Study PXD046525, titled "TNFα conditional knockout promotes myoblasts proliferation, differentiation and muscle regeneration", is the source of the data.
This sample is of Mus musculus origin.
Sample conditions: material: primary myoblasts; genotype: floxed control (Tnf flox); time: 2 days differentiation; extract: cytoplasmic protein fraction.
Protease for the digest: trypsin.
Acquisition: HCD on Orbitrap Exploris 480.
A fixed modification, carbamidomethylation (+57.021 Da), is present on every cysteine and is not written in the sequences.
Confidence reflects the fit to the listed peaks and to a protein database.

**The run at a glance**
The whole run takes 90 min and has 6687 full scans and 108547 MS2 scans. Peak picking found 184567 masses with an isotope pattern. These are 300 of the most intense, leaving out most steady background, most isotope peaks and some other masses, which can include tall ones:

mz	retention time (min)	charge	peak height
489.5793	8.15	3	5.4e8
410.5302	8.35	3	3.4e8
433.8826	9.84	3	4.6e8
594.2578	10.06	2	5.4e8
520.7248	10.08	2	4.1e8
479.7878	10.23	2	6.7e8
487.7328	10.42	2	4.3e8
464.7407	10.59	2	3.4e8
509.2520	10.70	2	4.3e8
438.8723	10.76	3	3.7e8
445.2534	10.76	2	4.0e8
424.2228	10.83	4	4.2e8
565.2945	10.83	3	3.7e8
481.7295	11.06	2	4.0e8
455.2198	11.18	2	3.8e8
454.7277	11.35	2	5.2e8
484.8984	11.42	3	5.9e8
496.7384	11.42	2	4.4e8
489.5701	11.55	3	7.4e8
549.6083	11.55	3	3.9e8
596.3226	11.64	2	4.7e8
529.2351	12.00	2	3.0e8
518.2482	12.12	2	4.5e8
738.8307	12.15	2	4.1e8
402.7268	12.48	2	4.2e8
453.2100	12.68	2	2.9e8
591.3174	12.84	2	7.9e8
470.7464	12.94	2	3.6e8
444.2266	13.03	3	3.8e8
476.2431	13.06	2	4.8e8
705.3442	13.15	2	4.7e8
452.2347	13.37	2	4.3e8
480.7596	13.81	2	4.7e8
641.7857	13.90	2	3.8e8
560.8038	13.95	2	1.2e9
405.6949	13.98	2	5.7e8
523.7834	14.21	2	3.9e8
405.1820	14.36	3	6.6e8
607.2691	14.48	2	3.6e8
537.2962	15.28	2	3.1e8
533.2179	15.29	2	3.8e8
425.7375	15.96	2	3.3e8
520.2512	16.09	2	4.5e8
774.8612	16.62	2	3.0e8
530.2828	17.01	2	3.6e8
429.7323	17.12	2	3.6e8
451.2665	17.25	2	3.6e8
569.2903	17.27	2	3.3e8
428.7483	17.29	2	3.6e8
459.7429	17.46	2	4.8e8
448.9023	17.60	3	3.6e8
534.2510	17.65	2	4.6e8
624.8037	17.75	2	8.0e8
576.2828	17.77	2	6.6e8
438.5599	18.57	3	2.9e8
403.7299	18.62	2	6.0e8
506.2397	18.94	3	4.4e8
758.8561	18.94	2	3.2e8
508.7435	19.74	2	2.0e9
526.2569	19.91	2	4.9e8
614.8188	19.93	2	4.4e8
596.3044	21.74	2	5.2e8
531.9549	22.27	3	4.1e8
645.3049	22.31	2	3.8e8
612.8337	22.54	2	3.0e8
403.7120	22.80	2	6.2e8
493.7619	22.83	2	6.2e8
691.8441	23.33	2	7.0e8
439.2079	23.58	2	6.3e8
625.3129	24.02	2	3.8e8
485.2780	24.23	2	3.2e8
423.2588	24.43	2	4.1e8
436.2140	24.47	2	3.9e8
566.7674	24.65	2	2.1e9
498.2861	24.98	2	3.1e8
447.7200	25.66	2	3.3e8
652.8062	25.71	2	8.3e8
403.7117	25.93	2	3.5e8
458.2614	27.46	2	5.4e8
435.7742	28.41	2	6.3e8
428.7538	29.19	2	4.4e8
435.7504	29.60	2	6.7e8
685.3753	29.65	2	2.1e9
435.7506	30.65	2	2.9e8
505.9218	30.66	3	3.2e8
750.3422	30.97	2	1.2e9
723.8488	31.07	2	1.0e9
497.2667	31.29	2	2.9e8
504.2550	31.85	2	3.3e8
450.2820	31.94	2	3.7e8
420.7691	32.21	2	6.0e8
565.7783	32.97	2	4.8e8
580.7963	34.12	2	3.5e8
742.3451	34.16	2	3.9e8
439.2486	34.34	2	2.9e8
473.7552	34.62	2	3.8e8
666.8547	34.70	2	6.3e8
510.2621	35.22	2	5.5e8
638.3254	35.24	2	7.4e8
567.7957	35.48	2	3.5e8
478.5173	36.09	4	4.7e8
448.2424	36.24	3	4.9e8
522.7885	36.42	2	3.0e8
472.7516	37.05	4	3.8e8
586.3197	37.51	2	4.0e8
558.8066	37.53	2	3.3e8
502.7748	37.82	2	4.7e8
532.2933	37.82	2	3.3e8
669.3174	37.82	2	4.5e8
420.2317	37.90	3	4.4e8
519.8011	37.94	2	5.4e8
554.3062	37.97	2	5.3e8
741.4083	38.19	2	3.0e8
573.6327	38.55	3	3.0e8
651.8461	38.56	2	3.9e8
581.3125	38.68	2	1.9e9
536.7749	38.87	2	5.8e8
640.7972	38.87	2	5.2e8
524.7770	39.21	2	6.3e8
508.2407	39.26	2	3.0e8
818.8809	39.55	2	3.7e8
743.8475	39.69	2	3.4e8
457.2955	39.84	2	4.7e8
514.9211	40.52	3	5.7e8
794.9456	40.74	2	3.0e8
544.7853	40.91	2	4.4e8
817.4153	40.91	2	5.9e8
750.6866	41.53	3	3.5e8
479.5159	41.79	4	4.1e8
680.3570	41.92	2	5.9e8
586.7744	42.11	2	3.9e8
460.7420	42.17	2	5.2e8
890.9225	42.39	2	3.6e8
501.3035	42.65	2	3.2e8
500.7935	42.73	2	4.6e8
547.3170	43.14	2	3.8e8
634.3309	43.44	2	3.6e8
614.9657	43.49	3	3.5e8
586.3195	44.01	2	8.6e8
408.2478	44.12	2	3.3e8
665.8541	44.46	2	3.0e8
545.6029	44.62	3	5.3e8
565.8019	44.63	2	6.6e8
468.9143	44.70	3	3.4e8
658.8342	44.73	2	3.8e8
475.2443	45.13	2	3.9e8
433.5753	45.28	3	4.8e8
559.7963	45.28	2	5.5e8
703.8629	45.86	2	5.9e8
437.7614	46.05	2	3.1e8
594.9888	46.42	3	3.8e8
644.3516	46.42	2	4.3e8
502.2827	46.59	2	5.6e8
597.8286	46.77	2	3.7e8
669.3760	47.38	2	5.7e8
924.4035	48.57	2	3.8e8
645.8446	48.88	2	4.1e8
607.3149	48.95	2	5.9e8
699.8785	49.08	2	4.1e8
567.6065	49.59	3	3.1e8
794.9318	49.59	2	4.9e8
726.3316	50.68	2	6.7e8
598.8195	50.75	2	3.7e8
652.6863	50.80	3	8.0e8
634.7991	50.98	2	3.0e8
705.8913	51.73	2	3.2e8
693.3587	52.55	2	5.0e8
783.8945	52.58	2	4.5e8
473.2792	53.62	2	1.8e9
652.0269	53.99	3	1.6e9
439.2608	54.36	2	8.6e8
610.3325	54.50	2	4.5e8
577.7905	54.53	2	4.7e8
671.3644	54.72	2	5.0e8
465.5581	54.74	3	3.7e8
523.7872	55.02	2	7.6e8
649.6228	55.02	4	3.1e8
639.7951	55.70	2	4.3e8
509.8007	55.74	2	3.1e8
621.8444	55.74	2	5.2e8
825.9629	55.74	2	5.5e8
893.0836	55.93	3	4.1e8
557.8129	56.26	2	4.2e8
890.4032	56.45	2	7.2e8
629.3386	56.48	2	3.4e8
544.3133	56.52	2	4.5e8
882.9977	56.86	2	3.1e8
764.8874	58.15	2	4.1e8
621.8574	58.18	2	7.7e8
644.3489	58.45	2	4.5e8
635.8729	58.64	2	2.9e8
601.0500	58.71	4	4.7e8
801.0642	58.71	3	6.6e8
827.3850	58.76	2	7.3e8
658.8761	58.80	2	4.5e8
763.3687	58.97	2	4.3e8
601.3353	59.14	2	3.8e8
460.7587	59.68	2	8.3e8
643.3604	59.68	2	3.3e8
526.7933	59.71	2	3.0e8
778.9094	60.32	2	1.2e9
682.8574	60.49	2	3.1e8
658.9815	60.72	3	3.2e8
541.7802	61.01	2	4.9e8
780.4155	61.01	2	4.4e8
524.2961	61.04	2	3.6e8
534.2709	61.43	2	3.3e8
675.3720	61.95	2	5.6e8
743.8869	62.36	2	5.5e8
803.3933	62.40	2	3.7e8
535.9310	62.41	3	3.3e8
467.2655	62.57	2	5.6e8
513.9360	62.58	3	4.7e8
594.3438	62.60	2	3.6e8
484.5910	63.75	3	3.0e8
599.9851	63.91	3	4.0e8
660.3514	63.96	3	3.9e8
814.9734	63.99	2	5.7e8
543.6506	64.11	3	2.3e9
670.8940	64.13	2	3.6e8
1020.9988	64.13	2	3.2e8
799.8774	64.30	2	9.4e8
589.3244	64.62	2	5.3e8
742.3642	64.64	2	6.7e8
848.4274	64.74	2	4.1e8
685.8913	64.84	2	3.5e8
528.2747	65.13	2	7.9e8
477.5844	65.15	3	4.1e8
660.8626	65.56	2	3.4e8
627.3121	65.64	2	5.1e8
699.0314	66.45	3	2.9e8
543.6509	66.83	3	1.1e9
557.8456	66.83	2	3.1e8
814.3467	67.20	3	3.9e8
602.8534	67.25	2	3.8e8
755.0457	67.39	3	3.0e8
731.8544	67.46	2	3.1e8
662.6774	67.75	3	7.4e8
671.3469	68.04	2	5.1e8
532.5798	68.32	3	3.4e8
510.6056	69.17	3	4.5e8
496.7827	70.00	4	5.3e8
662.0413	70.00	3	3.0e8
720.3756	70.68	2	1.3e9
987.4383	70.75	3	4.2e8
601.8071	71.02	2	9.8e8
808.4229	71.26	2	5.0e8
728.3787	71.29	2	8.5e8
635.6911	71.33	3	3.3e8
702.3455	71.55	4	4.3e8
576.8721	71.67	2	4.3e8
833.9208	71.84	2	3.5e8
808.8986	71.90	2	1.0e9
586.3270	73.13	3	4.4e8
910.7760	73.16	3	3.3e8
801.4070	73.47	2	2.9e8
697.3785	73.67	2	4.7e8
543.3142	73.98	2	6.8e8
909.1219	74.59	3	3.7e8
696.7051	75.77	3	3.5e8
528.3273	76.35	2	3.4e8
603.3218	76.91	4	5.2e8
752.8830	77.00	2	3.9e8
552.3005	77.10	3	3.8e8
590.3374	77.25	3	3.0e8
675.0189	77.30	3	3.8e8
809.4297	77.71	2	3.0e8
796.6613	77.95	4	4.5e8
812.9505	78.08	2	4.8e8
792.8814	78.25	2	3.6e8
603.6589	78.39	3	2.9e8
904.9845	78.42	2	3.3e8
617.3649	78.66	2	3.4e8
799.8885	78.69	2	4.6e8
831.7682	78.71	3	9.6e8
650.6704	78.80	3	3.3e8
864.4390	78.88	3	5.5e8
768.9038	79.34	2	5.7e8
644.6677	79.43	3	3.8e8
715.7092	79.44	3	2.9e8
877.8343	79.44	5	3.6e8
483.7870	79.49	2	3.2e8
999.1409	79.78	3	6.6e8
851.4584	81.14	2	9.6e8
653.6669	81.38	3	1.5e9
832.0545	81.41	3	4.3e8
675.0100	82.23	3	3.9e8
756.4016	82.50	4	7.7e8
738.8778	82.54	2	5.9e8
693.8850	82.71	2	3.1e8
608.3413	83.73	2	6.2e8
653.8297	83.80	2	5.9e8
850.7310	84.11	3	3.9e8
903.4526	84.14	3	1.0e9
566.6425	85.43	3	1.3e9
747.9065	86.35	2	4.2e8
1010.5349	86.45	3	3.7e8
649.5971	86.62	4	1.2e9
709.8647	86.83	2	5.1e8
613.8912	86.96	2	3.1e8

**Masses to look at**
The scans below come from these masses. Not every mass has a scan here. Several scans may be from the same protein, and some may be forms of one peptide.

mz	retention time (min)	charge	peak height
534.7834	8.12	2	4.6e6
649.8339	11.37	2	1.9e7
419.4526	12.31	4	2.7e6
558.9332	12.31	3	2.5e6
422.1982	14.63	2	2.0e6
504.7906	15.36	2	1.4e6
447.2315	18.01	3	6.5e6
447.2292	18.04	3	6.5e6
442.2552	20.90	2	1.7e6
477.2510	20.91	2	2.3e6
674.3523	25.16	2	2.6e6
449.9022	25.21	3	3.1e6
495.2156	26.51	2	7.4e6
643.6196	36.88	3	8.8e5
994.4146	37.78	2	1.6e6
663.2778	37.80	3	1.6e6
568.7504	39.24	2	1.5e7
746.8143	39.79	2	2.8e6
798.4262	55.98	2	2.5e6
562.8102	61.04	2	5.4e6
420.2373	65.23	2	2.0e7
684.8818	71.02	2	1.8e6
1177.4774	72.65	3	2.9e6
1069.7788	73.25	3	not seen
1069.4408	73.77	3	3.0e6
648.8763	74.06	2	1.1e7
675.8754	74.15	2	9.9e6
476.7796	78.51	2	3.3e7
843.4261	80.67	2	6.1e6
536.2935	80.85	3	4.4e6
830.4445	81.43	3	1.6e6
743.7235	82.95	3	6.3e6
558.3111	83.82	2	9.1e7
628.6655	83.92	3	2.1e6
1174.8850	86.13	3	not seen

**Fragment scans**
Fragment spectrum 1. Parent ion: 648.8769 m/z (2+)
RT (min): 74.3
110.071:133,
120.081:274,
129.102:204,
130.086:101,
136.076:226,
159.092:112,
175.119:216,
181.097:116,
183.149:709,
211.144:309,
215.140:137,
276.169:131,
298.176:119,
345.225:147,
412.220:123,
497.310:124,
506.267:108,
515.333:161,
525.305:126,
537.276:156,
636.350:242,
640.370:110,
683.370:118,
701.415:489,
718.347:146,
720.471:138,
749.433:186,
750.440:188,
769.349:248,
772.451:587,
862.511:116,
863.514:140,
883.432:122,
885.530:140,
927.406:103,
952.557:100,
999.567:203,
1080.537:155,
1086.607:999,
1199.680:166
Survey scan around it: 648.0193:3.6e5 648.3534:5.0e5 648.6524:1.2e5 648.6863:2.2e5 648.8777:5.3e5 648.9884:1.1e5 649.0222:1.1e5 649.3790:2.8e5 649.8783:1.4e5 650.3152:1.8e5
Peaks accounted for: 1086.607: y10, 183.149: a2, 772.451: y7, 701.415: y6, 211.144: b2, 175.119: y1, 999.567: y9, 1199.680: y11, 515.333: y5, 345.225: y3, 885.530: y8, 525.305: b5, 497.310: a5, 412.220: b4, 298.176: b3, 159.092: imm. W
Best hit: PLSNLAWAVAVR
Estimated probability: 0.99
From: Alpha-galactosidase A (Gla, P51569)

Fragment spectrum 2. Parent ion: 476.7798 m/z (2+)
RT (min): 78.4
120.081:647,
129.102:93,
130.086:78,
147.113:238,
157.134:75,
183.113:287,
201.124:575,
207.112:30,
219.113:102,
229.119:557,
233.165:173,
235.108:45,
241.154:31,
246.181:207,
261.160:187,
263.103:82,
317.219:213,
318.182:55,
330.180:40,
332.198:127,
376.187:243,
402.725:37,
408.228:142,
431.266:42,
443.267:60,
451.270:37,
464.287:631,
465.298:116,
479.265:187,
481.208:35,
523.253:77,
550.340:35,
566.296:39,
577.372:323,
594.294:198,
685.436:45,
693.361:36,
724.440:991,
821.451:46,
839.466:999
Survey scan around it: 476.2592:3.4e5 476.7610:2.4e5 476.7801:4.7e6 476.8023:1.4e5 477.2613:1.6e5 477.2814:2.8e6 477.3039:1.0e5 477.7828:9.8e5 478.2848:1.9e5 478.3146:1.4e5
Peaks accounted for: 839.466: y7, 724.440: y6, 120.081: imm. F, 464.287: y4, 201.124: a2, 229.119: b2, 577.372: y5, 376.187: b3, 147.113: y1, 317.219: y3, 246.181: y2, 479.265: int(FIFA), 261.160: int(FI), 233.165: int(FI-CO), 408.228: int(FIF), 332.198: int(IFA), 219.113: int(FA), 129.102: y1-H2O, 263.103: int(DF), 130.086: y1-NH3, 523.253: int(DFIF), 318.182: int(FAV), 821.451: y7-H2O, 235.108: int(DF-CO), 431.266: int(IFAV)
Best hit: LDFIFAVK
Estimated probability: 0.99
From: Lysosome-associated membrane glycoprotein 2 (Lamp2, P17047)

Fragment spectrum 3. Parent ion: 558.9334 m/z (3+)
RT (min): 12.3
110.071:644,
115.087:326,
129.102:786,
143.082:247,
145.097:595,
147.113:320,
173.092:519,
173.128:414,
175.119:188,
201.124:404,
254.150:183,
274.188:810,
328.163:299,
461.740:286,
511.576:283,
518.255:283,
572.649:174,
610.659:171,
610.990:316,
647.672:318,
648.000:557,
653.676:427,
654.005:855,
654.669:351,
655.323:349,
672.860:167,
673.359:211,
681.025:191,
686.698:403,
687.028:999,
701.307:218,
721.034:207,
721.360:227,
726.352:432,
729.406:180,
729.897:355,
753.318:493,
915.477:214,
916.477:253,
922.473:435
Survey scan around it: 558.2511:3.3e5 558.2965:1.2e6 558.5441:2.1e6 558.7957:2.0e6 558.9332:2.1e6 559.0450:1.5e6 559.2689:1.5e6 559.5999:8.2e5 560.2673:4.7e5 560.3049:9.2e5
Peaks accounted for: 274.188: y2, 110.071: imm. H, 753.318: b8, 922.473: y8, 726.352: y6, 655.323: y5, 115.087: a2, 328.163: y5²⁺, 461.740: y8²⁺, 511.576: y14³⁺, 518.255: y4, 143.082: b2, 701.307: b14²⁺, 175.119: y1, 254.150: int(GVP)
Best hit: AASDDHGVPVAHEDVR
Estimated probability: 0.90
From: Inactive carboxypeptidase-like protein X2 (Cpxm2, Q9D2L5)

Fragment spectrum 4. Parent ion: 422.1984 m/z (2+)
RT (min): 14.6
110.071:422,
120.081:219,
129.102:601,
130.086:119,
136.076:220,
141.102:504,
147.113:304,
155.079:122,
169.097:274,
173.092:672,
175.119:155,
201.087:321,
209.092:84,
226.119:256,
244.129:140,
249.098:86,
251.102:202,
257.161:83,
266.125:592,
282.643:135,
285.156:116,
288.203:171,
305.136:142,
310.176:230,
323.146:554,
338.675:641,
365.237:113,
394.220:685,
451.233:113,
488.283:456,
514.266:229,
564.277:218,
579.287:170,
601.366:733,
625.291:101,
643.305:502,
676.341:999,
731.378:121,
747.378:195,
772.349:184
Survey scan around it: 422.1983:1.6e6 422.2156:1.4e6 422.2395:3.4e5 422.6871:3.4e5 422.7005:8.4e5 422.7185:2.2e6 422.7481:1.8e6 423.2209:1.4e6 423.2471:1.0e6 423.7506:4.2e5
Peaks accounted for: 173.092: a2, 129.102: y1-H2O, 643.305: y5, 201.087: b2, 147.113: y1, 310.176: y2, 514.266: y4, 136.076: imm. Y, 120.081: imm. F, 772.349: y6, 130.086: y1-NH3
Best hit: AEEGFYK
Estimated probability: 0.99
From: Dolichyl-diphosphooligosaccharide--protein glycosyltransferase subunit STT3A (Stt3a, P46978)

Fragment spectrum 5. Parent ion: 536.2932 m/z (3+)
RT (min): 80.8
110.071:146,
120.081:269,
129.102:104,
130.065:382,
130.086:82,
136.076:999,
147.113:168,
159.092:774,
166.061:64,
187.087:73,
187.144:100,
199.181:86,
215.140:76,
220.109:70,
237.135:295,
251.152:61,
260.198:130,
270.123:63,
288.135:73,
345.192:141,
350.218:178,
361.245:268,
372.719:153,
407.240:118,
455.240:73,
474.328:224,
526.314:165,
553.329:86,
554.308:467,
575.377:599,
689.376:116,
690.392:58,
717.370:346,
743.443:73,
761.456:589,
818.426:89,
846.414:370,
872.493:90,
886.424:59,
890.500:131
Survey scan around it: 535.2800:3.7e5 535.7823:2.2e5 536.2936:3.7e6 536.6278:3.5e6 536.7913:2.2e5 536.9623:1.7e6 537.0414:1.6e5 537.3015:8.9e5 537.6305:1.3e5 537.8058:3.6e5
Peaks accounted for: 136.076: imm. Y, 159.092: imm. W, 575.377: y5, 761.456: y6, 554.308: b5, 846.414: b7, 717.370: b6, 237.135: b2, 120.081: imm. F, 361.245: y3, 474.328: y4, 350.218: b3, 147.113: y1, 526.314: a5, 372.719: y6-NH3²⁺, 110.071: imm. H, 890.500: y7, 260.198: y2, 407.240: b4, 689.376: a6, 129.102: y1-H2O, 187.144: int(TL-CO), 872.493: y7-H2O, 130.086: y1-NH3, 215.140: int(TL), 455.240: int(HLGF), 288.135: int(WT), 743.443: y6-H2O, 270.123: int(WT-H2O), 251.152: int(HL)
Best hit: VHLGFYEWTLTLK
Estimated probability: 0.99
From: Alpha-galactosidase A (Gla, P51569)

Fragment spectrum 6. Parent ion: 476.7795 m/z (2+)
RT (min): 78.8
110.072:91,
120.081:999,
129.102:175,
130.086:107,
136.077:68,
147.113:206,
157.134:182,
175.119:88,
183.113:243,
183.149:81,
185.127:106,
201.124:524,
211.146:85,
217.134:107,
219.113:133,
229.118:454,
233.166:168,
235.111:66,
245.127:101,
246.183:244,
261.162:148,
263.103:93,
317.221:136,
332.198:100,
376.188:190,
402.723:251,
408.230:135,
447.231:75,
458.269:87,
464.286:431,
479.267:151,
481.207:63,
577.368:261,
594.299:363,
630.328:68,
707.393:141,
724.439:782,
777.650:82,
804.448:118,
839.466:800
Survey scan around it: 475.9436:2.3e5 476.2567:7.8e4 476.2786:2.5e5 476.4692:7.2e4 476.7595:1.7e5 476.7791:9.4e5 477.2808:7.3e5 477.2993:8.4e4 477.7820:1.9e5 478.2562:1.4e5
Same precursor as scan 2 and at about the same time. Recurring here: that scan's b3, y1, y2, y3, y4, y5, y6 and y7.
Peaks accounted for: 120.081: imm. F, 839.466: y7, 724.439: y6, 201.124: a2, 229.118: b2, 464.286: y4, 577.368: y5, 246.183: y2, 147.113: y1, 376.188: b3, 129.102: y1-H2O, 233.166: int(FI-CO), 479.267: int(FIFA), 261.162: int(FI), 317.221: y3, 408.230: int(FIF), 219.113: int(FA), 130.086: y1-NH3, 332.198: int(IFA), 263.103: int(DF)
Best hit: LDFIFAVK
Estimated probability: 0.99
From: Lysosome-associated membrane glycoprotein 2 (Lamp2, P17047)

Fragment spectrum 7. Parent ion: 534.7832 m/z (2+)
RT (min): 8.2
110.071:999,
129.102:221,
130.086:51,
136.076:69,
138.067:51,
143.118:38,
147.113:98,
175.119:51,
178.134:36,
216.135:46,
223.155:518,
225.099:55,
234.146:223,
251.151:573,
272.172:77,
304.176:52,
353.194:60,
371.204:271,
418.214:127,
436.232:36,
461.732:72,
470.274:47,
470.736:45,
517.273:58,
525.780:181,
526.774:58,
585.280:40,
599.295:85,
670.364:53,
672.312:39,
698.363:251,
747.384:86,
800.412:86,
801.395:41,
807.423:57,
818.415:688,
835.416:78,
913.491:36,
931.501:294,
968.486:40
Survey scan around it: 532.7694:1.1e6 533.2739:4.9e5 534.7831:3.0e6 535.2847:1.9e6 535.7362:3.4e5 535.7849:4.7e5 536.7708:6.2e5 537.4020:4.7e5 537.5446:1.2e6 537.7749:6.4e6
Peaks accounted for: 110.071: imm. H, 818.415: y7, 251.151: b2, 223.155: a2, 931.501: y8, 371.204: y3, 698.363: b6, 234.146: y2, 129.102: y1-H2O, 525.780: p-H2O²⁺, 418.214: b7²⁺, 147.113: y1, 747.384: y6, 800.412: y7-H2O, 599.295: b5, 835.416: b7, 461.732: b8²⁺, 136.076: imm. Y, 353.194: y3-H2O, 807.423: a7, 225.099: int(HS), 670.364: a6, 304.176: b3-H2O, 130.086: y1-NH3, 470.274: y4, 216.135: y2-H2O, 801.395: y7-NH3, 913.491: y8-H2O, 436.232: b4
Best hit: HLANYVHSK
Estimated probability: 0.99
From: Alpha-galactosidase A (Gla, P51569)

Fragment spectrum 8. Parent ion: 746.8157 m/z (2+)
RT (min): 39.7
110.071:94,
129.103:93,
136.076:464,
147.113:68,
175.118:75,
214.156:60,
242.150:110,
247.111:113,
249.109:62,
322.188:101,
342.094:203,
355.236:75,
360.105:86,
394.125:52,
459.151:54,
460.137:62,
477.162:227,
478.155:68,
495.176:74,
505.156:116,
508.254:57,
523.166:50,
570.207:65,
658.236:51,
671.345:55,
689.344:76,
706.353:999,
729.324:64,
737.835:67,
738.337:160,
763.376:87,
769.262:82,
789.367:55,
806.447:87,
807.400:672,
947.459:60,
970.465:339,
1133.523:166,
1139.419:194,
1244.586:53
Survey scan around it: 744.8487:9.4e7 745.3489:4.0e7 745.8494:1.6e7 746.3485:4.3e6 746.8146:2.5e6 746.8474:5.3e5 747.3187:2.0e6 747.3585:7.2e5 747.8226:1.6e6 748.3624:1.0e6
Peaks accounted for: 706.353: y6, 807.400: y7, 136.076: imm. Y, 970.465: y8, 342.094: b3-H2O, 1133.523: y9, 505.156: b4-H2O, 322.188: y2, 360.105: b3, 769.262: b6-H2O, 175.118: y1, 495.176: a4, 508.254: y4, 394.125: int(N[+0.9840]DY), 523.166: b4
Best hit: EN[+0.9840]DYYTPTGEFR
Estimated probability: 0.95
From: Dolichyl-diphosphooligosaccharide--protein glycosyltransferase subunit STT3A (Stt3a, P46978)

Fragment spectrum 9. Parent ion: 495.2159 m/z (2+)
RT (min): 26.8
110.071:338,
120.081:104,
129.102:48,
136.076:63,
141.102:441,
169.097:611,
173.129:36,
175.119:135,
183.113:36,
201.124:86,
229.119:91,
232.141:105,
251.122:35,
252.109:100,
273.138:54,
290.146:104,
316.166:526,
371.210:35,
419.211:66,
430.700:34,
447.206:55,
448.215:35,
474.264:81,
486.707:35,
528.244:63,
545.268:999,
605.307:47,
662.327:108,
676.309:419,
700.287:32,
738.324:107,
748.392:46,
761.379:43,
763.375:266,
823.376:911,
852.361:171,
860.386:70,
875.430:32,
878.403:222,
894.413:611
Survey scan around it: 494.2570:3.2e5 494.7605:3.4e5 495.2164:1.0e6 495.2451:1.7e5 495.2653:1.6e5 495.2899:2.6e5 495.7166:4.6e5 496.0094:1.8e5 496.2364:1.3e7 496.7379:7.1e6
Peaks accounted for: 110.071: imm. H, 852.361: y6, 175.119: y1, 738.324: y5, 290.146: y2, 120.081: imm. F, 252.109: b2, 486.707: p-NH3²⁺, 700.287: b5
Best hit: HNWFDDR
Estimated probability: 0.25
From: Dolichyl-diphosphooligosaccharide--protein glycosyltransferase subunit STT3A (Stt3a, P46978), if the peptide is right

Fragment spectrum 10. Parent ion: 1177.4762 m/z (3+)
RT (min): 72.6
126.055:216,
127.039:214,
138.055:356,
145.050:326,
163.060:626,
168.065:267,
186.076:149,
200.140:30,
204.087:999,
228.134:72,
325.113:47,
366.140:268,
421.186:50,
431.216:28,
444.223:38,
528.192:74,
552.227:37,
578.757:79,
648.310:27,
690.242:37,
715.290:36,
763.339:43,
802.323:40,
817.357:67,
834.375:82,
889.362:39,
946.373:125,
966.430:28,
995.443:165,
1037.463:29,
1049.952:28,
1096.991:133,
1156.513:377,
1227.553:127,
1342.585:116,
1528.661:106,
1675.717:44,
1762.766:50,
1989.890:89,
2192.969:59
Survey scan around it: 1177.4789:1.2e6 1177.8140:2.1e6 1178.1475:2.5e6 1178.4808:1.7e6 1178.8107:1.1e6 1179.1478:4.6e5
Peaks accounted for: 204.087: ox HexNAc, 1156.513: y10, 138.055: ox HexNAc fragment, 366.140: ox HexHexNAc, 168.065: ox HexNAc-2H2O, 995.443: Y0²⁺, 186.076: ox HexNAc-H2O, 1096.991: Y1²⁺, 1227.553: y11, 946.373: y8, 1342.585: y12, 1528.661: y13, 1989.890: Y0, 834.375: b7, 578.757: y10²⁺, 528.192: ox Hex2HexNAc, 228.134: b2, 817.357: b7-NH3, 2192.969: Y1, 421.186: y3, 1762.766: y15, 1675.717: y14, 763.339: b6, 802.323: y6, 889.362: y7, 444.223: b4-H2O, 552.227: y4, 715.290: y5, 200.140: a2, 648.310: b5
Best hit: N[+1540.5285]LSFWDAPLGSSYMCNK
Estimated probability: 0.90
From: Lysosome-associated membrane glycoprotein 2 (Lamp2, P17047)

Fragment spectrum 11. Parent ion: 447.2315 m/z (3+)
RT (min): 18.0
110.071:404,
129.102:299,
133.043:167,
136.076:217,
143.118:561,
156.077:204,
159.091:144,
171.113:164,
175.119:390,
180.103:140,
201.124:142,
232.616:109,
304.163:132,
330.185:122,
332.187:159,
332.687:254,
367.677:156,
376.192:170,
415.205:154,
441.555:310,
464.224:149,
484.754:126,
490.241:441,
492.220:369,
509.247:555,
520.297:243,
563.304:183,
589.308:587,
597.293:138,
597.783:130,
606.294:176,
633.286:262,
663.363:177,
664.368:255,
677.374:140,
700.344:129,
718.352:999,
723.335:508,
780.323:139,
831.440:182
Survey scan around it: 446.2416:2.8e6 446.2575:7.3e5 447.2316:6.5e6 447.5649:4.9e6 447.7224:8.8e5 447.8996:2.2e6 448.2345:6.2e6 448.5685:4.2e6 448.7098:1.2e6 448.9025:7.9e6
Peaks accounted for: 718.352: y5, 589.308: y4, 509.247: b4, 490.241: y3, 110.071: imm. H, 175.119: y1, 492.220: b4-NH3, 441.555: p-NH3³⁺, 831.440: y6, 606.294: y9²⁺, 376.192: b6²⁺, 367.677: b6-NH3²⁺, 159.091: imm. W, 597.293: y9-H2O²⁺, 304.163: y2, 597.783: y9-NH3²⁺, 700.344: y5-H2O, 484.754: y7²⁺
Best hit: KENHIEVWER
Estimated probability: 0.99
From: Alpha-galactosidase A (Gla, P51569)

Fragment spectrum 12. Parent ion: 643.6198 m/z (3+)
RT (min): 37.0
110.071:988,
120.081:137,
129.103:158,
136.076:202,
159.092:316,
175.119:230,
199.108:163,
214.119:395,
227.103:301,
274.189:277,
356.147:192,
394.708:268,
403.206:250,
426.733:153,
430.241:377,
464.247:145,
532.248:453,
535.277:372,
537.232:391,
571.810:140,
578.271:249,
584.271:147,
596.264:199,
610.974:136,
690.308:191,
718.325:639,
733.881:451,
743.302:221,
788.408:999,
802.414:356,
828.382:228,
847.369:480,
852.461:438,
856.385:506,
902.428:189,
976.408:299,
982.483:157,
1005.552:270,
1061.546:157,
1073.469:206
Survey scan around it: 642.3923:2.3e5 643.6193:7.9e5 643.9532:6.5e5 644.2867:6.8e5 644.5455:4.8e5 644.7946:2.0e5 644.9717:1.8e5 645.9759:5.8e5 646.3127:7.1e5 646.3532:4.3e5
Peaks accounted for: 110.071: imm. H, 718.325: y5, 856.385: b7, 847.369: y6, 532.248: y4, 537.232: y8²⁺, 159.092: imm. W, 227.103: int(PE), 976.408: y7, 403.206: y3, 175.119: y1, 743.302: b6, 1073.469: y8, 136.076: imm. Y, 356.147: int(PEE), 690.308: b11-H2O²⁺, 199.108: int(PE-CO)
Best hit: YPHESELPEEWENNR
Estimated probability: 0.99
From: Inactive carboxypeptidase-like protein X2 (Cpxm2, Q9D2L5)
Likely also present: VNIHGGAVSLGHPIGMSGAR (3+), giving 214.119: b2, 578.271: y6, 788.408: y8, 982.483: y10, 1005.552: b11

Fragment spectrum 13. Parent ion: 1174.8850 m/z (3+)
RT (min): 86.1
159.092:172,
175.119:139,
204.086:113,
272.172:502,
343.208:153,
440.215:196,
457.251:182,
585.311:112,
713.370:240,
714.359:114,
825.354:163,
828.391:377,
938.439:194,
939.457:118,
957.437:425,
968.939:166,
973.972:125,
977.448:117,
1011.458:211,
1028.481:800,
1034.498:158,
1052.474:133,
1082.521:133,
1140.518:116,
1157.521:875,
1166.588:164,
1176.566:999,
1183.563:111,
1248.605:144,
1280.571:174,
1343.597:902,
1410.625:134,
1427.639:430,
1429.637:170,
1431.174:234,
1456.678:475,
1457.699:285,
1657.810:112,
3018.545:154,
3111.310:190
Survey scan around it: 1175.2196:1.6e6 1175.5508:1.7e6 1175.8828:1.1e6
Peaks accounted for: 1343.597: y11, 1157.521: y10, 1028.481: y9, 272.172: y2, 1456.678: y12, 1427.639: b12, 957.437: y8, 828.391: y7, 713.370: y6, 1011.458: y9-NH3, 440.215: int(PDLN), 938.439: b8, 457.251: y4, 1280.571: b11, 159.092: imm. W, 968.939: b17-NH3²⁺, 825.354: b7, 343.208: y3, 175.119: y1, 1410.625: b12-NH3, 1052.474: b9, 977.448: b17²⁺, 585.311: y5, 1183.563: b20²⁺
Best hit: WTHDGIDINNNFPDLNSLLWEAEDQQNAPR
Estimated probability: 0.99
From: Inactive carboxypeptidase-like protein X2 (Cpxm2, Q9D2L5)

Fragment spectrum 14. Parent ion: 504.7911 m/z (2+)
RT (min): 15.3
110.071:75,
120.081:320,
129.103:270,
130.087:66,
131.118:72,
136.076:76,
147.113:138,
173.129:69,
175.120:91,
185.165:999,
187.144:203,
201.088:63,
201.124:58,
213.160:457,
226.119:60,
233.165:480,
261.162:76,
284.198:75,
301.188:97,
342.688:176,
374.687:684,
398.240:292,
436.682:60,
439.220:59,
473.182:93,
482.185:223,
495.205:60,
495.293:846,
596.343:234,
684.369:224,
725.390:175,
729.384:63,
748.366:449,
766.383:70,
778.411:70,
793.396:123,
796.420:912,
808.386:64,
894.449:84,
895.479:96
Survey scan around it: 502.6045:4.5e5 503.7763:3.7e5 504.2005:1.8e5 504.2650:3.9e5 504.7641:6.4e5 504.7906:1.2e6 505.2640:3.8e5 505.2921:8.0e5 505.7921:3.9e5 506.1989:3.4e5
Peaks accounted for: 185.165: a2, 796.420: y8, 495.293: y5, 213.160: b2, 398.240: y4, 129.103: y1-H2O, 596.343: y6, 725.390: y7, 147.113: y1, 301.188: y3, 895.479: y9, 284.198: b3, 778.411: y8-H2O, 130.087: y1-NH3, 201.088: int(AE)
Best hit: LVAETPPPGK
Estimated probability: 0.99
From: Inactive carboxypeptidase-like protein X2 (Cpxm2, Q9D2L5)

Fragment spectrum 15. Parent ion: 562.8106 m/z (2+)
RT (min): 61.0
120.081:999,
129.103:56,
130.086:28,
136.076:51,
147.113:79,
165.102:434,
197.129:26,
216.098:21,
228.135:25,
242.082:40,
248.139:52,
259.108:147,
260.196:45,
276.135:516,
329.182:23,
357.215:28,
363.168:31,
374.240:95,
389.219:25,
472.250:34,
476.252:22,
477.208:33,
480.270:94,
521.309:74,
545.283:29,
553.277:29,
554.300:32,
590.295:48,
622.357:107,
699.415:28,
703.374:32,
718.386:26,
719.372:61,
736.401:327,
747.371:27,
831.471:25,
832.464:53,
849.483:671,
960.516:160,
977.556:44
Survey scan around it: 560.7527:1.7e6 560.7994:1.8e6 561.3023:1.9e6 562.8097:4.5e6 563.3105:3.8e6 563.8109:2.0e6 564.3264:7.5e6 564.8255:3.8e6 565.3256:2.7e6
Peaks accounted for: 120.081: imm. F, 849.483: y7, 276.135: b2, 736.401: y6, 960.516: y8-NH3, 259.108: b2-NH3, 622.357: y5, 374.240: y3, 480.270: y8-H2O²⁺, 147.113: y1, 521.309: y4, 719.372: y6-NH3, 129.103: y1-H2O, 832.464: y7-NH3, 248.139: a2, 260.196: y2, 477.208: int(NTFN), 554.300: p-NH3²⁺, 363.168: int(NTF), 357.215: y3-NH3, 130.086: y1-NH3, 718.386: y6-H2O, 831.471: y7-H2O, 389.219: b3, 228.135: int(IN), 329.182: int(INT), 476.252: int(INTF), 216.098: int(NT)
Best hit: FQINTFNLK
Estimated probability: 0.99
From: Lysosome-associated membrane glycoprotein 2 (Lamp2, P17047)

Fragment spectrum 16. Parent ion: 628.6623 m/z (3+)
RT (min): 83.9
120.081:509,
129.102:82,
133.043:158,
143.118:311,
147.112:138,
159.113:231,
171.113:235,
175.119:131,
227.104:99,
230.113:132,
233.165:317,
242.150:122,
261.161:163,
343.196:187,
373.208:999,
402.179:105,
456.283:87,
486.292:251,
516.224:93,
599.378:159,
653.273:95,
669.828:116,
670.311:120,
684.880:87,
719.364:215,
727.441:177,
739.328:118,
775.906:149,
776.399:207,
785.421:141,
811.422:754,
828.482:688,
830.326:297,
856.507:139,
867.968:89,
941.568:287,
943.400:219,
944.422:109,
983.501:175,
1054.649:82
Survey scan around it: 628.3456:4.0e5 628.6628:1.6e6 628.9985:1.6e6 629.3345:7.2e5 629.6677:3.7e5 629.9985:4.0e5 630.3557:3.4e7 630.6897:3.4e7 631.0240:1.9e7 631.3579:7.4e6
Peaks accounted for: 373.208: y3, 828.482: y7, 143.118: a2, 830.326: b8, 941.568: y8, 486.292: y4, 171.113: b2, 943.400: b9, 343.196: int(ITQ), 727.441: y6, 599.378: y5, 133.043: imm. C(cam), 147.112: y1, 230.113: int(TQ), 242.150: b3, 402.179: b4, 227.104: int(PE), 653.273: b7-NH3, 516.224: b5, 684.880: y12²⁺, 456.283: int(IITQ), 1054.649: y9, 129.102: y1-H2O
Best hit: GLACNPGCIITQLLPEK
Estimated probability: 0.99
From: Alpha-galactosidase A (Gla, P51569)

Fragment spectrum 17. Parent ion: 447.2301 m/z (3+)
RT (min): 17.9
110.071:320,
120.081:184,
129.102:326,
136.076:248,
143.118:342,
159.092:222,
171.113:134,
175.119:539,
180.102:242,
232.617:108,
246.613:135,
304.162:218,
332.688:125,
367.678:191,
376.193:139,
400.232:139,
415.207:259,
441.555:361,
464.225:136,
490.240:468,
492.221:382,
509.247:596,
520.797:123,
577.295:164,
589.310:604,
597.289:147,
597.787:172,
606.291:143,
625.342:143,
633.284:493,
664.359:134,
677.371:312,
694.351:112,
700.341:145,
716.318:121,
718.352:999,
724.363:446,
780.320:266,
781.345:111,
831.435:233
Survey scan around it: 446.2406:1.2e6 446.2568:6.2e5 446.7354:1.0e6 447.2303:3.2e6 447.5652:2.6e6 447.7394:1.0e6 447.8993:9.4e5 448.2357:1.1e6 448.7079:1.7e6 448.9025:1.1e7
The same precursor as scan 11 and at about the same time. Recurring here: that scan's b6²⁺, y1, y2, y3, y4, y5, y6 and y9²⁺.
Peaks accounted for: 718.352: y5, 589.310: y4, 509.247: b4, 175.119: y1, 490.240: y3, 492.221: b4-NH3, 441.555: p-NH3³⁺, 110.071: imm. H, 831.435: y6, 159.092: imm. W, 304.162: y2, 367.678: b6-NH3²⁺, 597.787: y9-NH3²⁺, 597.289: y9-H2O²⁺, 700.341: y5-H2O, 606.291: y9²⁺, 376.193: b6²⁺, 246.613: b4-NH3²⁺
Best hit: KENHIEVWER
Estimated probability: 0.99
From: Alpha-galactosidase A (Gla, P51569)

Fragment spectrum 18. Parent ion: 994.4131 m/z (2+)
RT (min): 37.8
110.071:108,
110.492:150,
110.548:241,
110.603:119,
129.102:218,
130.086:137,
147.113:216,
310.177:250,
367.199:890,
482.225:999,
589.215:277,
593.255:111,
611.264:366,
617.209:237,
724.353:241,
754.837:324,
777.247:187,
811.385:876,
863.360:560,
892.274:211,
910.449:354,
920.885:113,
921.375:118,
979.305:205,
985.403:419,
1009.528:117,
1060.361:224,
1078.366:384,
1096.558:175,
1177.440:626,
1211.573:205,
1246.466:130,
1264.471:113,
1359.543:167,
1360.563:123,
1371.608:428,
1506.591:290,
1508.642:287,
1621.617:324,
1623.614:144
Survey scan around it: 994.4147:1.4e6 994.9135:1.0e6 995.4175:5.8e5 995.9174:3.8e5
Peaks accounted for: 482.225: y4, 367.199: y3, 811.385: y7, 1177.440: b10, 863.360: y15²⁺, 1371.608: y12, 985.403: p-H2O²⁺, 1078.366: b9, 611.264: y5, 910.449: y8, 1621.617: b14, 754.837: y13²⁺, 1506.591: b13, 1508.642: y13, 589.215: b10²⁺, 310.177: y2, 724.353: y6, 617.209: b5, 1060.361: b9-H2O, 129.102: y1-H2O, 147.113: y1, 892.274: b7, 979.305: b8, 1211.573: y11, 777.247: b6, 1096.558: y10, 1359.543: b12-H2O, 130.086: y1-NH3, 1246.466: b11-H2O, 921.375: b16²⁺, 1009.528: y9, 920.885: y16²⁺, 1264.471: b11, 593.255: y5-H2O, 110.071: imm. H
Best hit: FDGCHCDSVVSLEN[+0.9840]GYK
Estimated probability: 0.99
From: Alpha-galactosidase A (Gla, P51569)

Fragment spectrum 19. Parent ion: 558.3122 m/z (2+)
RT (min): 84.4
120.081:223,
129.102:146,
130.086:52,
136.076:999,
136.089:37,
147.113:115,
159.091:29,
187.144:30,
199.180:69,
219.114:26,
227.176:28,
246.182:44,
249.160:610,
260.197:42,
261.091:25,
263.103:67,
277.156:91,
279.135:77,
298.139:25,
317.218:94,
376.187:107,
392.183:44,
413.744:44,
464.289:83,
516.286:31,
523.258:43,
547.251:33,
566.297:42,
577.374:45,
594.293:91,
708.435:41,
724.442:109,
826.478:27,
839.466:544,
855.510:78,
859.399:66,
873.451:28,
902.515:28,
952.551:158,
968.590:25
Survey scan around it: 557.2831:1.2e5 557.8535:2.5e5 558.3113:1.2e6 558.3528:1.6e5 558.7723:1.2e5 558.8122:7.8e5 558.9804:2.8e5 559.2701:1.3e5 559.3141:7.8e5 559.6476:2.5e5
Against scan 2, the neutral mass is about 163.06 Da heavier. Recurring here: that scan's y1, y2, y3, y4, y5, y6 and y7. Moved by the same mass: that scan's b2 to 392.183 (b3 here).
Peaks accounted for: 136.076: imm. Y, 249.160: a2, 839.466: y7, 120.081: imm. F, 952.551: y8, 129.102: y1-H2O, 147.113: y1, 724.442: y6, 376.187: int(LDF), 317.218: y3, 277.156: b2, 464.289: y4, 263.103: int(DF), 130.086: y1-NH3, 577.374: y5, 246.182: y2, 392.183: b3, 523.258: int(DFIF), 219.114: int(FA)
Best hit: YLDFIFAVK
Estimated probability: 0.99
From: Lysosome-associated membrane glycoprotein 2 (Lamp2, P17047)

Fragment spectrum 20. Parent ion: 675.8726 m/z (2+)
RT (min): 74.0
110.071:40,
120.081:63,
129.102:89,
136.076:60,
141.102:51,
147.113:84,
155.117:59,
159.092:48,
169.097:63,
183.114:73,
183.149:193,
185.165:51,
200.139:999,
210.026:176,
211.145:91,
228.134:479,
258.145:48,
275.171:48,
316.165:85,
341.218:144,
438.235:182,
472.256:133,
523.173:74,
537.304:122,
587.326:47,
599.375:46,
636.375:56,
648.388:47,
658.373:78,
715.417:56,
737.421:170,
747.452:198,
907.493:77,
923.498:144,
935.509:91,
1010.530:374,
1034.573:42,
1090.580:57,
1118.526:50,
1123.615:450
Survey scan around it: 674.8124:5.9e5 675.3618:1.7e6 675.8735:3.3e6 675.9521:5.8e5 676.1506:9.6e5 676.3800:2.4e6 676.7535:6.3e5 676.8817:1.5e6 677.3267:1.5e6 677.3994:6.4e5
Peaks accounted for: 200.139: a2, 228.134: b2, 1123.615: y9, 1010.530: y8, 438.235: y3, 737.421: y6, 923.498: y7, 341.218: b3, 537.304: y4, 129.102: y1-H2O, 147.113: y1, 136.076: imm. Y, 636.375: y5, 275.171: y2, 159.092: imm. W, 258.145: y2-NH3
Best hit: NILSWTVVYQK
Estimated probability: 0.99
From: Alpha-galactosidase A (Gla, P51569)

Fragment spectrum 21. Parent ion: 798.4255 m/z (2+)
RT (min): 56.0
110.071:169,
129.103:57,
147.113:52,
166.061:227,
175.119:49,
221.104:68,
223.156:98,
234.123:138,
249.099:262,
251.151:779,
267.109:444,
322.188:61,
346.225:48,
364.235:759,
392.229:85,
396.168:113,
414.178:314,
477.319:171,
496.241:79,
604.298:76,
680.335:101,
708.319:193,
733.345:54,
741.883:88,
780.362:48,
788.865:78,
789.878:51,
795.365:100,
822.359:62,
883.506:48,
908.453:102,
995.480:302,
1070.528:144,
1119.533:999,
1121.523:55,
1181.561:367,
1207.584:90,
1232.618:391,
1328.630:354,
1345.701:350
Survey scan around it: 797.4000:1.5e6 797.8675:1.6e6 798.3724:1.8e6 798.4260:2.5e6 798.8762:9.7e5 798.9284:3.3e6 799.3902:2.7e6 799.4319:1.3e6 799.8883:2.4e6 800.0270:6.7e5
Peaks accounted for: 1119.533: y10, 251.151: b2, 364.235: b3, 1232.618: y11, 1345.701: y12, 708.319: y6, 477.319: b4, 110.071: imm. H, 223.156: a2, 741.883: y13²⁺, 496.241: y4, 822.359: y7, 129.103: y1-H2O, 147.113: y1, 346.225: b3-H2O
Best hit: IHILPSLNPDGYEK
Estimated probability: 0.99
From: Inactive carboxypeptidase-like protein X2 (Cpxm2, Q9D2L5)
Likely also present: EHFWSIDQTEFR (2+), giving 175.119: y1, 267.109: b2, 322.188: y2, 414.178: b3, 680.335: y5, 795.365: y6, 908.453: y7, 995.480: y8, 1181.561: y9, 1328.630: y10

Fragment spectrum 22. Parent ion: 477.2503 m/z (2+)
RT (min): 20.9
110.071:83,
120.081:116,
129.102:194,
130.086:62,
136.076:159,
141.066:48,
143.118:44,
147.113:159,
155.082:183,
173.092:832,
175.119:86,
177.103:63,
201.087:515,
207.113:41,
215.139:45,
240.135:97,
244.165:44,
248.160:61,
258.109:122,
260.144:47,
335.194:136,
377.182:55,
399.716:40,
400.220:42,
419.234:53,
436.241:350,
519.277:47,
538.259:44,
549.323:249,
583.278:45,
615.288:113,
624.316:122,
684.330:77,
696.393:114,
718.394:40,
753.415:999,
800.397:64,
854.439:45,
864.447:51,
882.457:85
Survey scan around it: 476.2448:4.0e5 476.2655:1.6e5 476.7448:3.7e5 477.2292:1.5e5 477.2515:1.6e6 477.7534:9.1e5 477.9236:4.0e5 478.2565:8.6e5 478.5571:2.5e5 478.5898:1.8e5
Peaks accounted for: 753.415: y7, 173.092: a2, 201.087: b2, 436.241: y4, 549.323: y5, 129.102: y1-H2O, 147.113: y1, 335.194: y3, 258.109: b3, 120.081: imm. F, 696.393: y6, 882.457: y8, 130.086: y1-NH3, 248.160: y2, 864.447: y8-H2O, 215.139: int(IT)
Best hit: AEGFITSTK
Estimated probability: 0.99
From: Inactive carboxypeptidase-like protein X2 (Cpxm2, Q9D2L5)

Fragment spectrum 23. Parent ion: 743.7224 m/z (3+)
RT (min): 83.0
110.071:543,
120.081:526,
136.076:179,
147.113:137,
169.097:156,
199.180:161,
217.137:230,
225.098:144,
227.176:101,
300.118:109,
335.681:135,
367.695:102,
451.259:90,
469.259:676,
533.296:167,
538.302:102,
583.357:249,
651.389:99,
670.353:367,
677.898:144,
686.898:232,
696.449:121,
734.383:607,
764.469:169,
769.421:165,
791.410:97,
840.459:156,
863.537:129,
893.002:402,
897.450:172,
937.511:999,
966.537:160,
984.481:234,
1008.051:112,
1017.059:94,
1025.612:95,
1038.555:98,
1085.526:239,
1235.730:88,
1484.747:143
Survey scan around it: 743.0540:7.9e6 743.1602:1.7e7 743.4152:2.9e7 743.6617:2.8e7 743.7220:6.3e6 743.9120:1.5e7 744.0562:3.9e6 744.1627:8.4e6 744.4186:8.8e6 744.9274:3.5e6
Peaks accounted for: 538.302: y8²⁺, 651.389: y10²⁺
Best hit: NGDTSVQEPLLNLERTRMR
Estimated probability: 0.35

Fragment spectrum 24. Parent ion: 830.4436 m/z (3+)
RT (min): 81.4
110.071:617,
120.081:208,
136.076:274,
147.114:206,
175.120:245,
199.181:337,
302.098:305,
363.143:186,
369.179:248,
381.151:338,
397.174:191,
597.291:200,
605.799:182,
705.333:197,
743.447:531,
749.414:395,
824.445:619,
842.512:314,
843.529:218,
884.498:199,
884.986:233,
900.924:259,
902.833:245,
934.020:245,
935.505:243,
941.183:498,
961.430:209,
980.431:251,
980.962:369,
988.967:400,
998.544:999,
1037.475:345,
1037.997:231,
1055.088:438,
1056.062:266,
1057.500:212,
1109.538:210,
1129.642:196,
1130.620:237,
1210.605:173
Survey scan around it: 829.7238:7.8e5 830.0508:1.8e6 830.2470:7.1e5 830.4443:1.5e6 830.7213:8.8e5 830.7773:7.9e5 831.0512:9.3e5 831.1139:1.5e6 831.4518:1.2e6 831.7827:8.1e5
Peaks accounted for: 998.544: y17²⁺, 824.445: p-H2O³⁺, 110.071: imm. H, 1055.088: y18²⁺, 749.414: y19³⁺, 1037.475: b8, 381.151: b3, 934.020: y16²⁺, 175.120: y1, 597.291: b9²⁺, 884.498: y15²⁺, 363.143: b3-H2O
Best hit: ENHIEVWERPLSNLAWAVAVR
Estimated probability: 0.90
From: Alpha-galactosidase A (Gla, P51569)

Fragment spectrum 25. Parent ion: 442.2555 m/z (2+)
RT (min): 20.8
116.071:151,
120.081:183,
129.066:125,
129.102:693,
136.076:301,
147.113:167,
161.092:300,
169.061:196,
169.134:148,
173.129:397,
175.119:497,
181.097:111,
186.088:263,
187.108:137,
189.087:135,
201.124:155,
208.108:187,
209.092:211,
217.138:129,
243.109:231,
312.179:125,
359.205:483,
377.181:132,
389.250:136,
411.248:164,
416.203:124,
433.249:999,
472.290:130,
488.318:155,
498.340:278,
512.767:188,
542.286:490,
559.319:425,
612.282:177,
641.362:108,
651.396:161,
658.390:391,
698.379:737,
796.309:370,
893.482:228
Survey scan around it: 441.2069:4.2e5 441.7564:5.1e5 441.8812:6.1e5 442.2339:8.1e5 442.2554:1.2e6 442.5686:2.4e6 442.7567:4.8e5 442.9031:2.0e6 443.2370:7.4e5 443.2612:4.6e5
Peaks accounted for: 433.249: p-H2O²⁺, 175.119: y1, 542.286: y5-NH3, 359.205: y3, 559.319: y5, 658.390: y6, 209.092: b2-NH3, 208.108: b2-H2O, 472.290: y4, 641.362: y6-NH3
Best hit: QPVSLPSR
Estimated probability: 0.99
From: Inactive carboxypeptidase-like protein X2 (Cpxm2, Q9D2L5)

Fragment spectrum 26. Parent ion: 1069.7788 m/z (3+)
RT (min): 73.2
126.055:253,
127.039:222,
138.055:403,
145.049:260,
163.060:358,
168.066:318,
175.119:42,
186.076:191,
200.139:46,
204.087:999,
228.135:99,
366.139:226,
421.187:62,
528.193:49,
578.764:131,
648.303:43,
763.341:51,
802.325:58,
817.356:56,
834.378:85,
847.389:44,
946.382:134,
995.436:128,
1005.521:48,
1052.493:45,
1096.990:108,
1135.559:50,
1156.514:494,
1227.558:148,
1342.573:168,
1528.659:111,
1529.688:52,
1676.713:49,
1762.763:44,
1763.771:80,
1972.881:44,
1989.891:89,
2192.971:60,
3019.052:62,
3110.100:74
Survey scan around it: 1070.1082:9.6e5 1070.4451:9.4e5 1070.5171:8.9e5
Peaks accounted for: 204.087: ox HexNAc, 1156.514: y10, 138.055: ox HexNAc fragment, 168.066: ox HexNAc-2H2O, 366.139: ox HexHexNAc, 186.076: ox HexNAc-H2O, 1342.573: y12, 1227.558: y11, 946.382: y8, 578.764: y10²⁺, 995.436: Y0²⁺, 1528.659: y13, 1096.990: Y1²⁺, 228.135: b2, 1989.891: Y0, 834.378: b7, 1763.771: y15+i, 421.187: y3, 2192.971: Y1, 802.325: y6, 817.356: b7-NH3, 763.341: b6, 528.193: ox Hex2HexNAc, 200.139: a2, 1762.763: y15
Best hit: N[+1216.4229]LSFWDAPLGSSYMCNK with an M+1 precursor
Estimated probability: 0.90
From: Lysosome-associated membrane glycoprotein 2 (Lamp2, P17047)

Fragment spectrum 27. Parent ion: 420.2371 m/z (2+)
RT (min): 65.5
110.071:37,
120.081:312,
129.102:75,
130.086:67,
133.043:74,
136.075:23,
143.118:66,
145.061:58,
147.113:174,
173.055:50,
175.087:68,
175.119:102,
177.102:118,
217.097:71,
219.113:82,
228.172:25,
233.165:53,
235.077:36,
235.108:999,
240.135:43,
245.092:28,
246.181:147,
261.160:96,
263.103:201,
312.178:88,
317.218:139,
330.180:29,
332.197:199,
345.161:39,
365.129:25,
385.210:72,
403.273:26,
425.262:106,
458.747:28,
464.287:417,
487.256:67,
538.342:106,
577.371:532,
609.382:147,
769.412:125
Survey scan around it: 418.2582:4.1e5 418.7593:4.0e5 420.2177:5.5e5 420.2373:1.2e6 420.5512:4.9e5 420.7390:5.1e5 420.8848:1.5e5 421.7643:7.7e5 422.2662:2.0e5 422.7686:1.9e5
Against scan 6, this peptide measures about 113.08 Da lighter. Shared peaks include that scan's y1, y2, y3, y4 and y5. Moved by the same mass: that scan's b3 to 263.103 (b2 here).
Peaks accounted for: 235.108: a2, 577.371: y5, 464.287: y4, 120.081: imm. F, 263.103: b2, 332.197: int(IFA), 147.113: y1, 246.181: y2, 317.218: y3, 261.160: int(FI), 219.113: int(FA), 129.102: y1-H2O, 130.086: y1-NH3, 233.165: int(FI-CO), 245.092: b2-H2O, 228.172: y2-H2O
Best hit: DFIFAVK
Estimated probability: 0.99
From: Lysosome-associated membrane glycoprotein 2 (Lamp2, P17047)

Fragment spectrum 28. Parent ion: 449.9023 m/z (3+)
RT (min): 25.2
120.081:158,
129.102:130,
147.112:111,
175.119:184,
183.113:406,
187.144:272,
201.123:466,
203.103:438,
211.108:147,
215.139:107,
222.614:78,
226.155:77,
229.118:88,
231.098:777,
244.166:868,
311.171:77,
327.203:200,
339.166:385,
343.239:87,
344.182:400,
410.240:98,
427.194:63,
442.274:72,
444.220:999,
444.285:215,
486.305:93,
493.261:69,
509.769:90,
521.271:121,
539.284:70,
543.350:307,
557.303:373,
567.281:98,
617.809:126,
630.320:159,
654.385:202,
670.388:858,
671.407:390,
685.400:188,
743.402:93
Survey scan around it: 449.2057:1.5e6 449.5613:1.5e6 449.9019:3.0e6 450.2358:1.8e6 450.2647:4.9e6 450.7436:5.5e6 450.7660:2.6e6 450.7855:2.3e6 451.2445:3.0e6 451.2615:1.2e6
Peaks accounted for: 203.103: y4-NH3²⁺, 187.144: a2, 630.320: y6, 120.081: imm. F, 129.102: y1-H2O, 617.809: y11²⁺, 147.112: y1, 215.139: b2, 567.281: y10²⁺, 743.402: y7, 509.769: y9²⁺, 493.261: y5
Best hit: ITDFQLHASTSK
Estimated probability: 0.99
From: Inactive carboxypeptidase-like protein X2 (Cpxm2, Q9D2L5)

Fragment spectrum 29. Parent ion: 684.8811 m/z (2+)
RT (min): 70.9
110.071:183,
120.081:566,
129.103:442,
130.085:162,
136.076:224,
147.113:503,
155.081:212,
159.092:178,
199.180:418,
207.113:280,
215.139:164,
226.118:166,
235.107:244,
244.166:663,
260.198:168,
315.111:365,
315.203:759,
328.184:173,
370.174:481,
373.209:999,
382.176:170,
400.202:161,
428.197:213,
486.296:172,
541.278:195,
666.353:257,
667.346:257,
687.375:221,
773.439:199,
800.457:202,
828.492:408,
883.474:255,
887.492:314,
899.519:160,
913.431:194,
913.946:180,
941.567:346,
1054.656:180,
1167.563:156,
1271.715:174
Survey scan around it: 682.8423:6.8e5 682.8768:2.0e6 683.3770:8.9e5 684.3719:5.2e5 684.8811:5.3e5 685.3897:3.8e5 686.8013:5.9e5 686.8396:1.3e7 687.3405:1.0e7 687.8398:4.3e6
Relative to scan 16, the neutral mass is about 515.22 Da lighter. Shared peaks include that scan's y1, y3, y4, y7, y8 and y9. Moved by the same mass: that scan's b8 to 315.111 (b3 here).
Peaks accounted for: 373.209: y3, 147.113: y1, 129.103: y1-H2O, 828.492: y7, 315.111: b3, 941.567: y8, 883.474: b8, 428.197: b4, 155.081: b2, 541.278: b5, 1054.656: y9, 1271.715: y11, 486.296: y4, 130.085: y1-NH3, 400.202: a4
Best hit: PGCIITQLLPEK
Estimated probability: 0.99
From: Alpha-galactosidase A (Gla, P51569)

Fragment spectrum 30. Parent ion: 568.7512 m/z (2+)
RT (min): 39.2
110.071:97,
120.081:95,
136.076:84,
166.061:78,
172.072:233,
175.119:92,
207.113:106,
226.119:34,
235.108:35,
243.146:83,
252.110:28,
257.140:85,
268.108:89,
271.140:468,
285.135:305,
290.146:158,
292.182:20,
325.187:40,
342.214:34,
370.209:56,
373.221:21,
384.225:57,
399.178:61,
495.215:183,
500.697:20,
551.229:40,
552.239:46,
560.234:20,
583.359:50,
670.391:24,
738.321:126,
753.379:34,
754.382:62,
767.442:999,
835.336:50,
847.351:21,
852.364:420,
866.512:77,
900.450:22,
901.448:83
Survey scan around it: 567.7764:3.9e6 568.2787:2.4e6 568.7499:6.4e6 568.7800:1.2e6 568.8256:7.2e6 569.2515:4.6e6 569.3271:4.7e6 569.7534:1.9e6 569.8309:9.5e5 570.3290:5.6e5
Peaks accounted for: 852.364: y6, 285.135: b2, 495.215: y7²⁺, 290.146: y2, 738.321: y5, 110.071: imm. H, 120.081: imm. F, 175.119: y1, 268.108: y4-NH3²⁺, 257.140: a2, 399.178: b3, 835.336: y6-NH3, 552.239: y4, 847.351: b6, 560.234: p-NH3²⁺
Best hit: FHNWFDDR
Estimated probability: 0.99
From: Dolichyl-diphosphooligosaccharide--protein glycosyltransferase subunit STT3A (Stt3a, P46978)
Likely also present: GNVVPSPLPTR (2+), giving 172.072: b2, 271.140: b3, 370.209: b4, 373.221: y3, 583.359: y5, 670.391: y6, 767.442: y7, 866.512: y8

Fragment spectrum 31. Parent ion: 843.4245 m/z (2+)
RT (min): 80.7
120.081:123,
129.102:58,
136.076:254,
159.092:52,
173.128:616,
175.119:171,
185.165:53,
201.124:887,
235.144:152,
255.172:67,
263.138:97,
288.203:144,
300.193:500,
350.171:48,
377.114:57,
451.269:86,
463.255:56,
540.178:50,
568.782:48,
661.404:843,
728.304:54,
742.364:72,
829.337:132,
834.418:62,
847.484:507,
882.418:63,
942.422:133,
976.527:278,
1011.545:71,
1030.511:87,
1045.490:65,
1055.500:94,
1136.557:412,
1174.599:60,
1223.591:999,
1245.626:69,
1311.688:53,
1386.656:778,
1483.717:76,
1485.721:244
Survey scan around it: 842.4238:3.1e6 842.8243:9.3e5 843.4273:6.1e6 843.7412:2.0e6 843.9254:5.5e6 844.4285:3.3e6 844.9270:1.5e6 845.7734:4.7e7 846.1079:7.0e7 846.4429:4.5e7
Peaks accounted for: 1223.591: y9, 201.124: b2, 661.404: y5, 1386.656: y10, 173.128: a2, 847.484: y6, 300.193: b3, 1136.557: y8, 976.527: y7, 136.076: imm. Y, 1485.721: y11, 175.119: y1, 235.144: int(VY-CO), 288.203: y2, 263.138: int(VY), 451.269: y3, 834.418: p-H2O²⁺, 377.114: int(SCE), 463.255: b4, 159.092: imm. W, 540.178: int(YSCE), 350.171: int(VYS), 568.782: y8²⁺
Best hit: SIVYSCEWPLYLR
Estimated probability: 0.99
From: Alpha-galactosidase A (Gla, P51569)

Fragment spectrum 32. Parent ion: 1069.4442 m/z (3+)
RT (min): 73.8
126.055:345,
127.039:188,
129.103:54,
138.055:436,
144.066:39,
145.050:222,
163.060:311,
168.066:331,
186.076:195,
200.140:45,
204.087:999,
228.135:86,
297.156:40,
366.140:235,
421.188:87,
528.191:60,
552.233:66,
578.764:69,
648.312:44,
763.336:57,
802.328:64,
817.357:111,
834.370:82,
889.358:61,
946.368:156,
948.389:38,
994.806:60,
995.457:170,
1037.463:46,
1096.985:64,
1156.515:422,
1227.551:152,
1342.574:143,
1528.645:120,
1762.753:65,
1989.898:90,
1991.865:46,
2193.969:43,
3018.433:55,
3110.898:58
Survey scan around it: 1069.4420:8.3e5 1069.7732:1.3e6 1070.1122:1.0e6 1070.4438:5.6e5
Peaks accounted for: 204.087: ox HexNAc, 138.055: ox HexNAc fragment, 1156.515: y10, 168.066: ox HexNAc-2H2O, 366.140: ox HexHexNAc, 186.076: ox HexNAc-H2O, 995.457: Y0²⁺, 946.368: y8, 1227.551: y11, 1342.574: y12, 1528.645: y13, 817.357: b7-NH3, 1989.898: Y0, 421.188: y3, 228.135: b2, 834.370: b7, 578.764: y10²⁺, 552.233: y4, 1762.753: y15, 1096.985: Y1²⁺, 802.328: y6, 889.358: y7, 528.191: ox Hex2HexNAc, 763.336: b6, 129.103: y1-H2O, 200.140: a2, 648.312: b5, 297.156: b3-H2O, 144.066: ox HexNAc fragment
Best hit: N[+1216.4229]LSFWDAPLGSSYMCNK
Estimated probability: 0.90
From: Lysosome-associated membrane glycoprotein 2 (Lamp2, P17047)

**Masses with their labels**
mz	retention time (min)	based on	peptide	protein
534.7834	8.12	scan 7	HLANYVHSK	Gla
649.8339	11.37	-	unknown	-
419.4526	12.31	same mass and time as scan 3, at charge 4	AASDDHGVPVAHEDVR	Cpxm2
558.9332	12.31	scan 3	AASDDHGVPVAHEDVR	Cpxm2
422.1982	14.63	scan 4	AEEGFYK	Stt3a
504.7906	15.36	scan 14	LVAETPPPGK	Cpxm2
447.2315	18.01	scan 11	KENHIEVWER	Gla
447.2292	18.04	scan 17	KENHIEVWER	Gla
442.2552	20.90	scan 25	QPVSLPSR	Cpxm2
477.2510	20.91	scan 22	AEGFITSTK	Cpxm2
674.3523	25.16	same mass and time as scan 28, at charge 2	ITDFQLHASTSK	Cpxm2
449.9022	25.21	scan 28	ITDFQLHASTSK	Cpxm2
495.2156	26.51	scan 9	HNWFDDR (only a guess)	Stt3a, if the peptide is right
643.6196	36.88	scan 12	YPHESELPEEWENNR	Cpxm2
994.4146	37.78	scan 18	FDGCHCDSVVSLEN[+0.9840]GYK	Gla
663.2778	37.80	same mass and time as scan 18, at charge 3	FDGCHCDSVVSLEN[+0.9840]GYK	Gla
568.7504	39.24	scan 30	FHNWFDDR	Stt3a
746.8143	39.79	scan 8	EN[+0.9840]DYYTPTGEFR	Stt3a
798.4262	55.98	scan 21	IHILPSLNPDGYEK	Cpxm2
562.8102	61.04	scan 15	FQINTFNLK	Lamp2
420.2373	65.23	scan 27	DFIFAVK	Lamp2
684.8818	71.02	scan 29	PGCIITQLLPEK	Gla
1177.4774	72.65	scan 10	N[+1540.5285]LSFWDAPLGSSYMCNK	Lamp2
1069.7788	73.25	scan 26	N[+1216.4229]LSFWDAPLGSSYMCNK with an M+1 precursor	Lamp2
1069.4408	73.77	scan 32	N[+1216.4229]LSFWDAPLGSSYMCNK	Lamp2
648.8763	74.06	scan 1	PLSNLAWAVAVR	Gla
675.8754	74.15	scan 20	NILSWTVVYQK	Gla
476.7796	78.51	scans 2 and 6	LDFIFAVK	Lamp2
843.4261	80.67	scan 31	SIVYSCEWPLYLR	Gla
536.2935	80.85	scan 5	VHLGFYEWTLTLK	Gla
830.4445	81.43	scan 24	ENHIEVWERPLSNLAWAVAVR	Gla
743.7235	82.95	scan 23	NGDTSVQEPLLNLERTRMR (only a guess)	-
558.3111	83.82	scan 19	YLDFIFAVK	Lamp2
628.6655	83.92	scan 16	GLACNPGCIITQLLPEK	Gla
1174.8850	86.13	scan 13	WTHDGIDINNNFPDLNSLLWEAEDQQNAPR	Cpxm2

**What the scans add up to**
- Scans 1, 5, 7, 11, 16, 17, 18, 20, 24, 29 and 31: 10 peptides of Alpha-galactosidase A (Gla, P51569). These scans cover residues 119-127, 169-185, 197-209, 241-251, 333-354 and 375-404 of its 419 residues.
- Scans 2, 6, 10, 15, 19, 26, 27 and 32: 5 peptides of Lysosome-associated membrane glycoprotein 2 (Lamp2, P17047). These scans cover residues 286-294, 322-338 and 348-356 of its 415 residues.
- Scans 3, 12, 13, 14, 21, 22, 25 and 28: 8 peptides of Inactive carboxypeptidase-like protein X2 (Cpxm2, Q9D2L5). These scans cover residues 102-111, 126-141, 154-165, 424-437, 453-482, 624-638, 701-709 and 744-751 of its 764 residues.
- Scans 4, 8 and 30: 3 peptides of Dolichyl-diphosphooligosaccharide--protein glycosyltransferase subunit STT3A (Stt3a, P46978). These scans cover residues 61-75 and 614-625 of its 705 residues. Scan 9 may belong here too.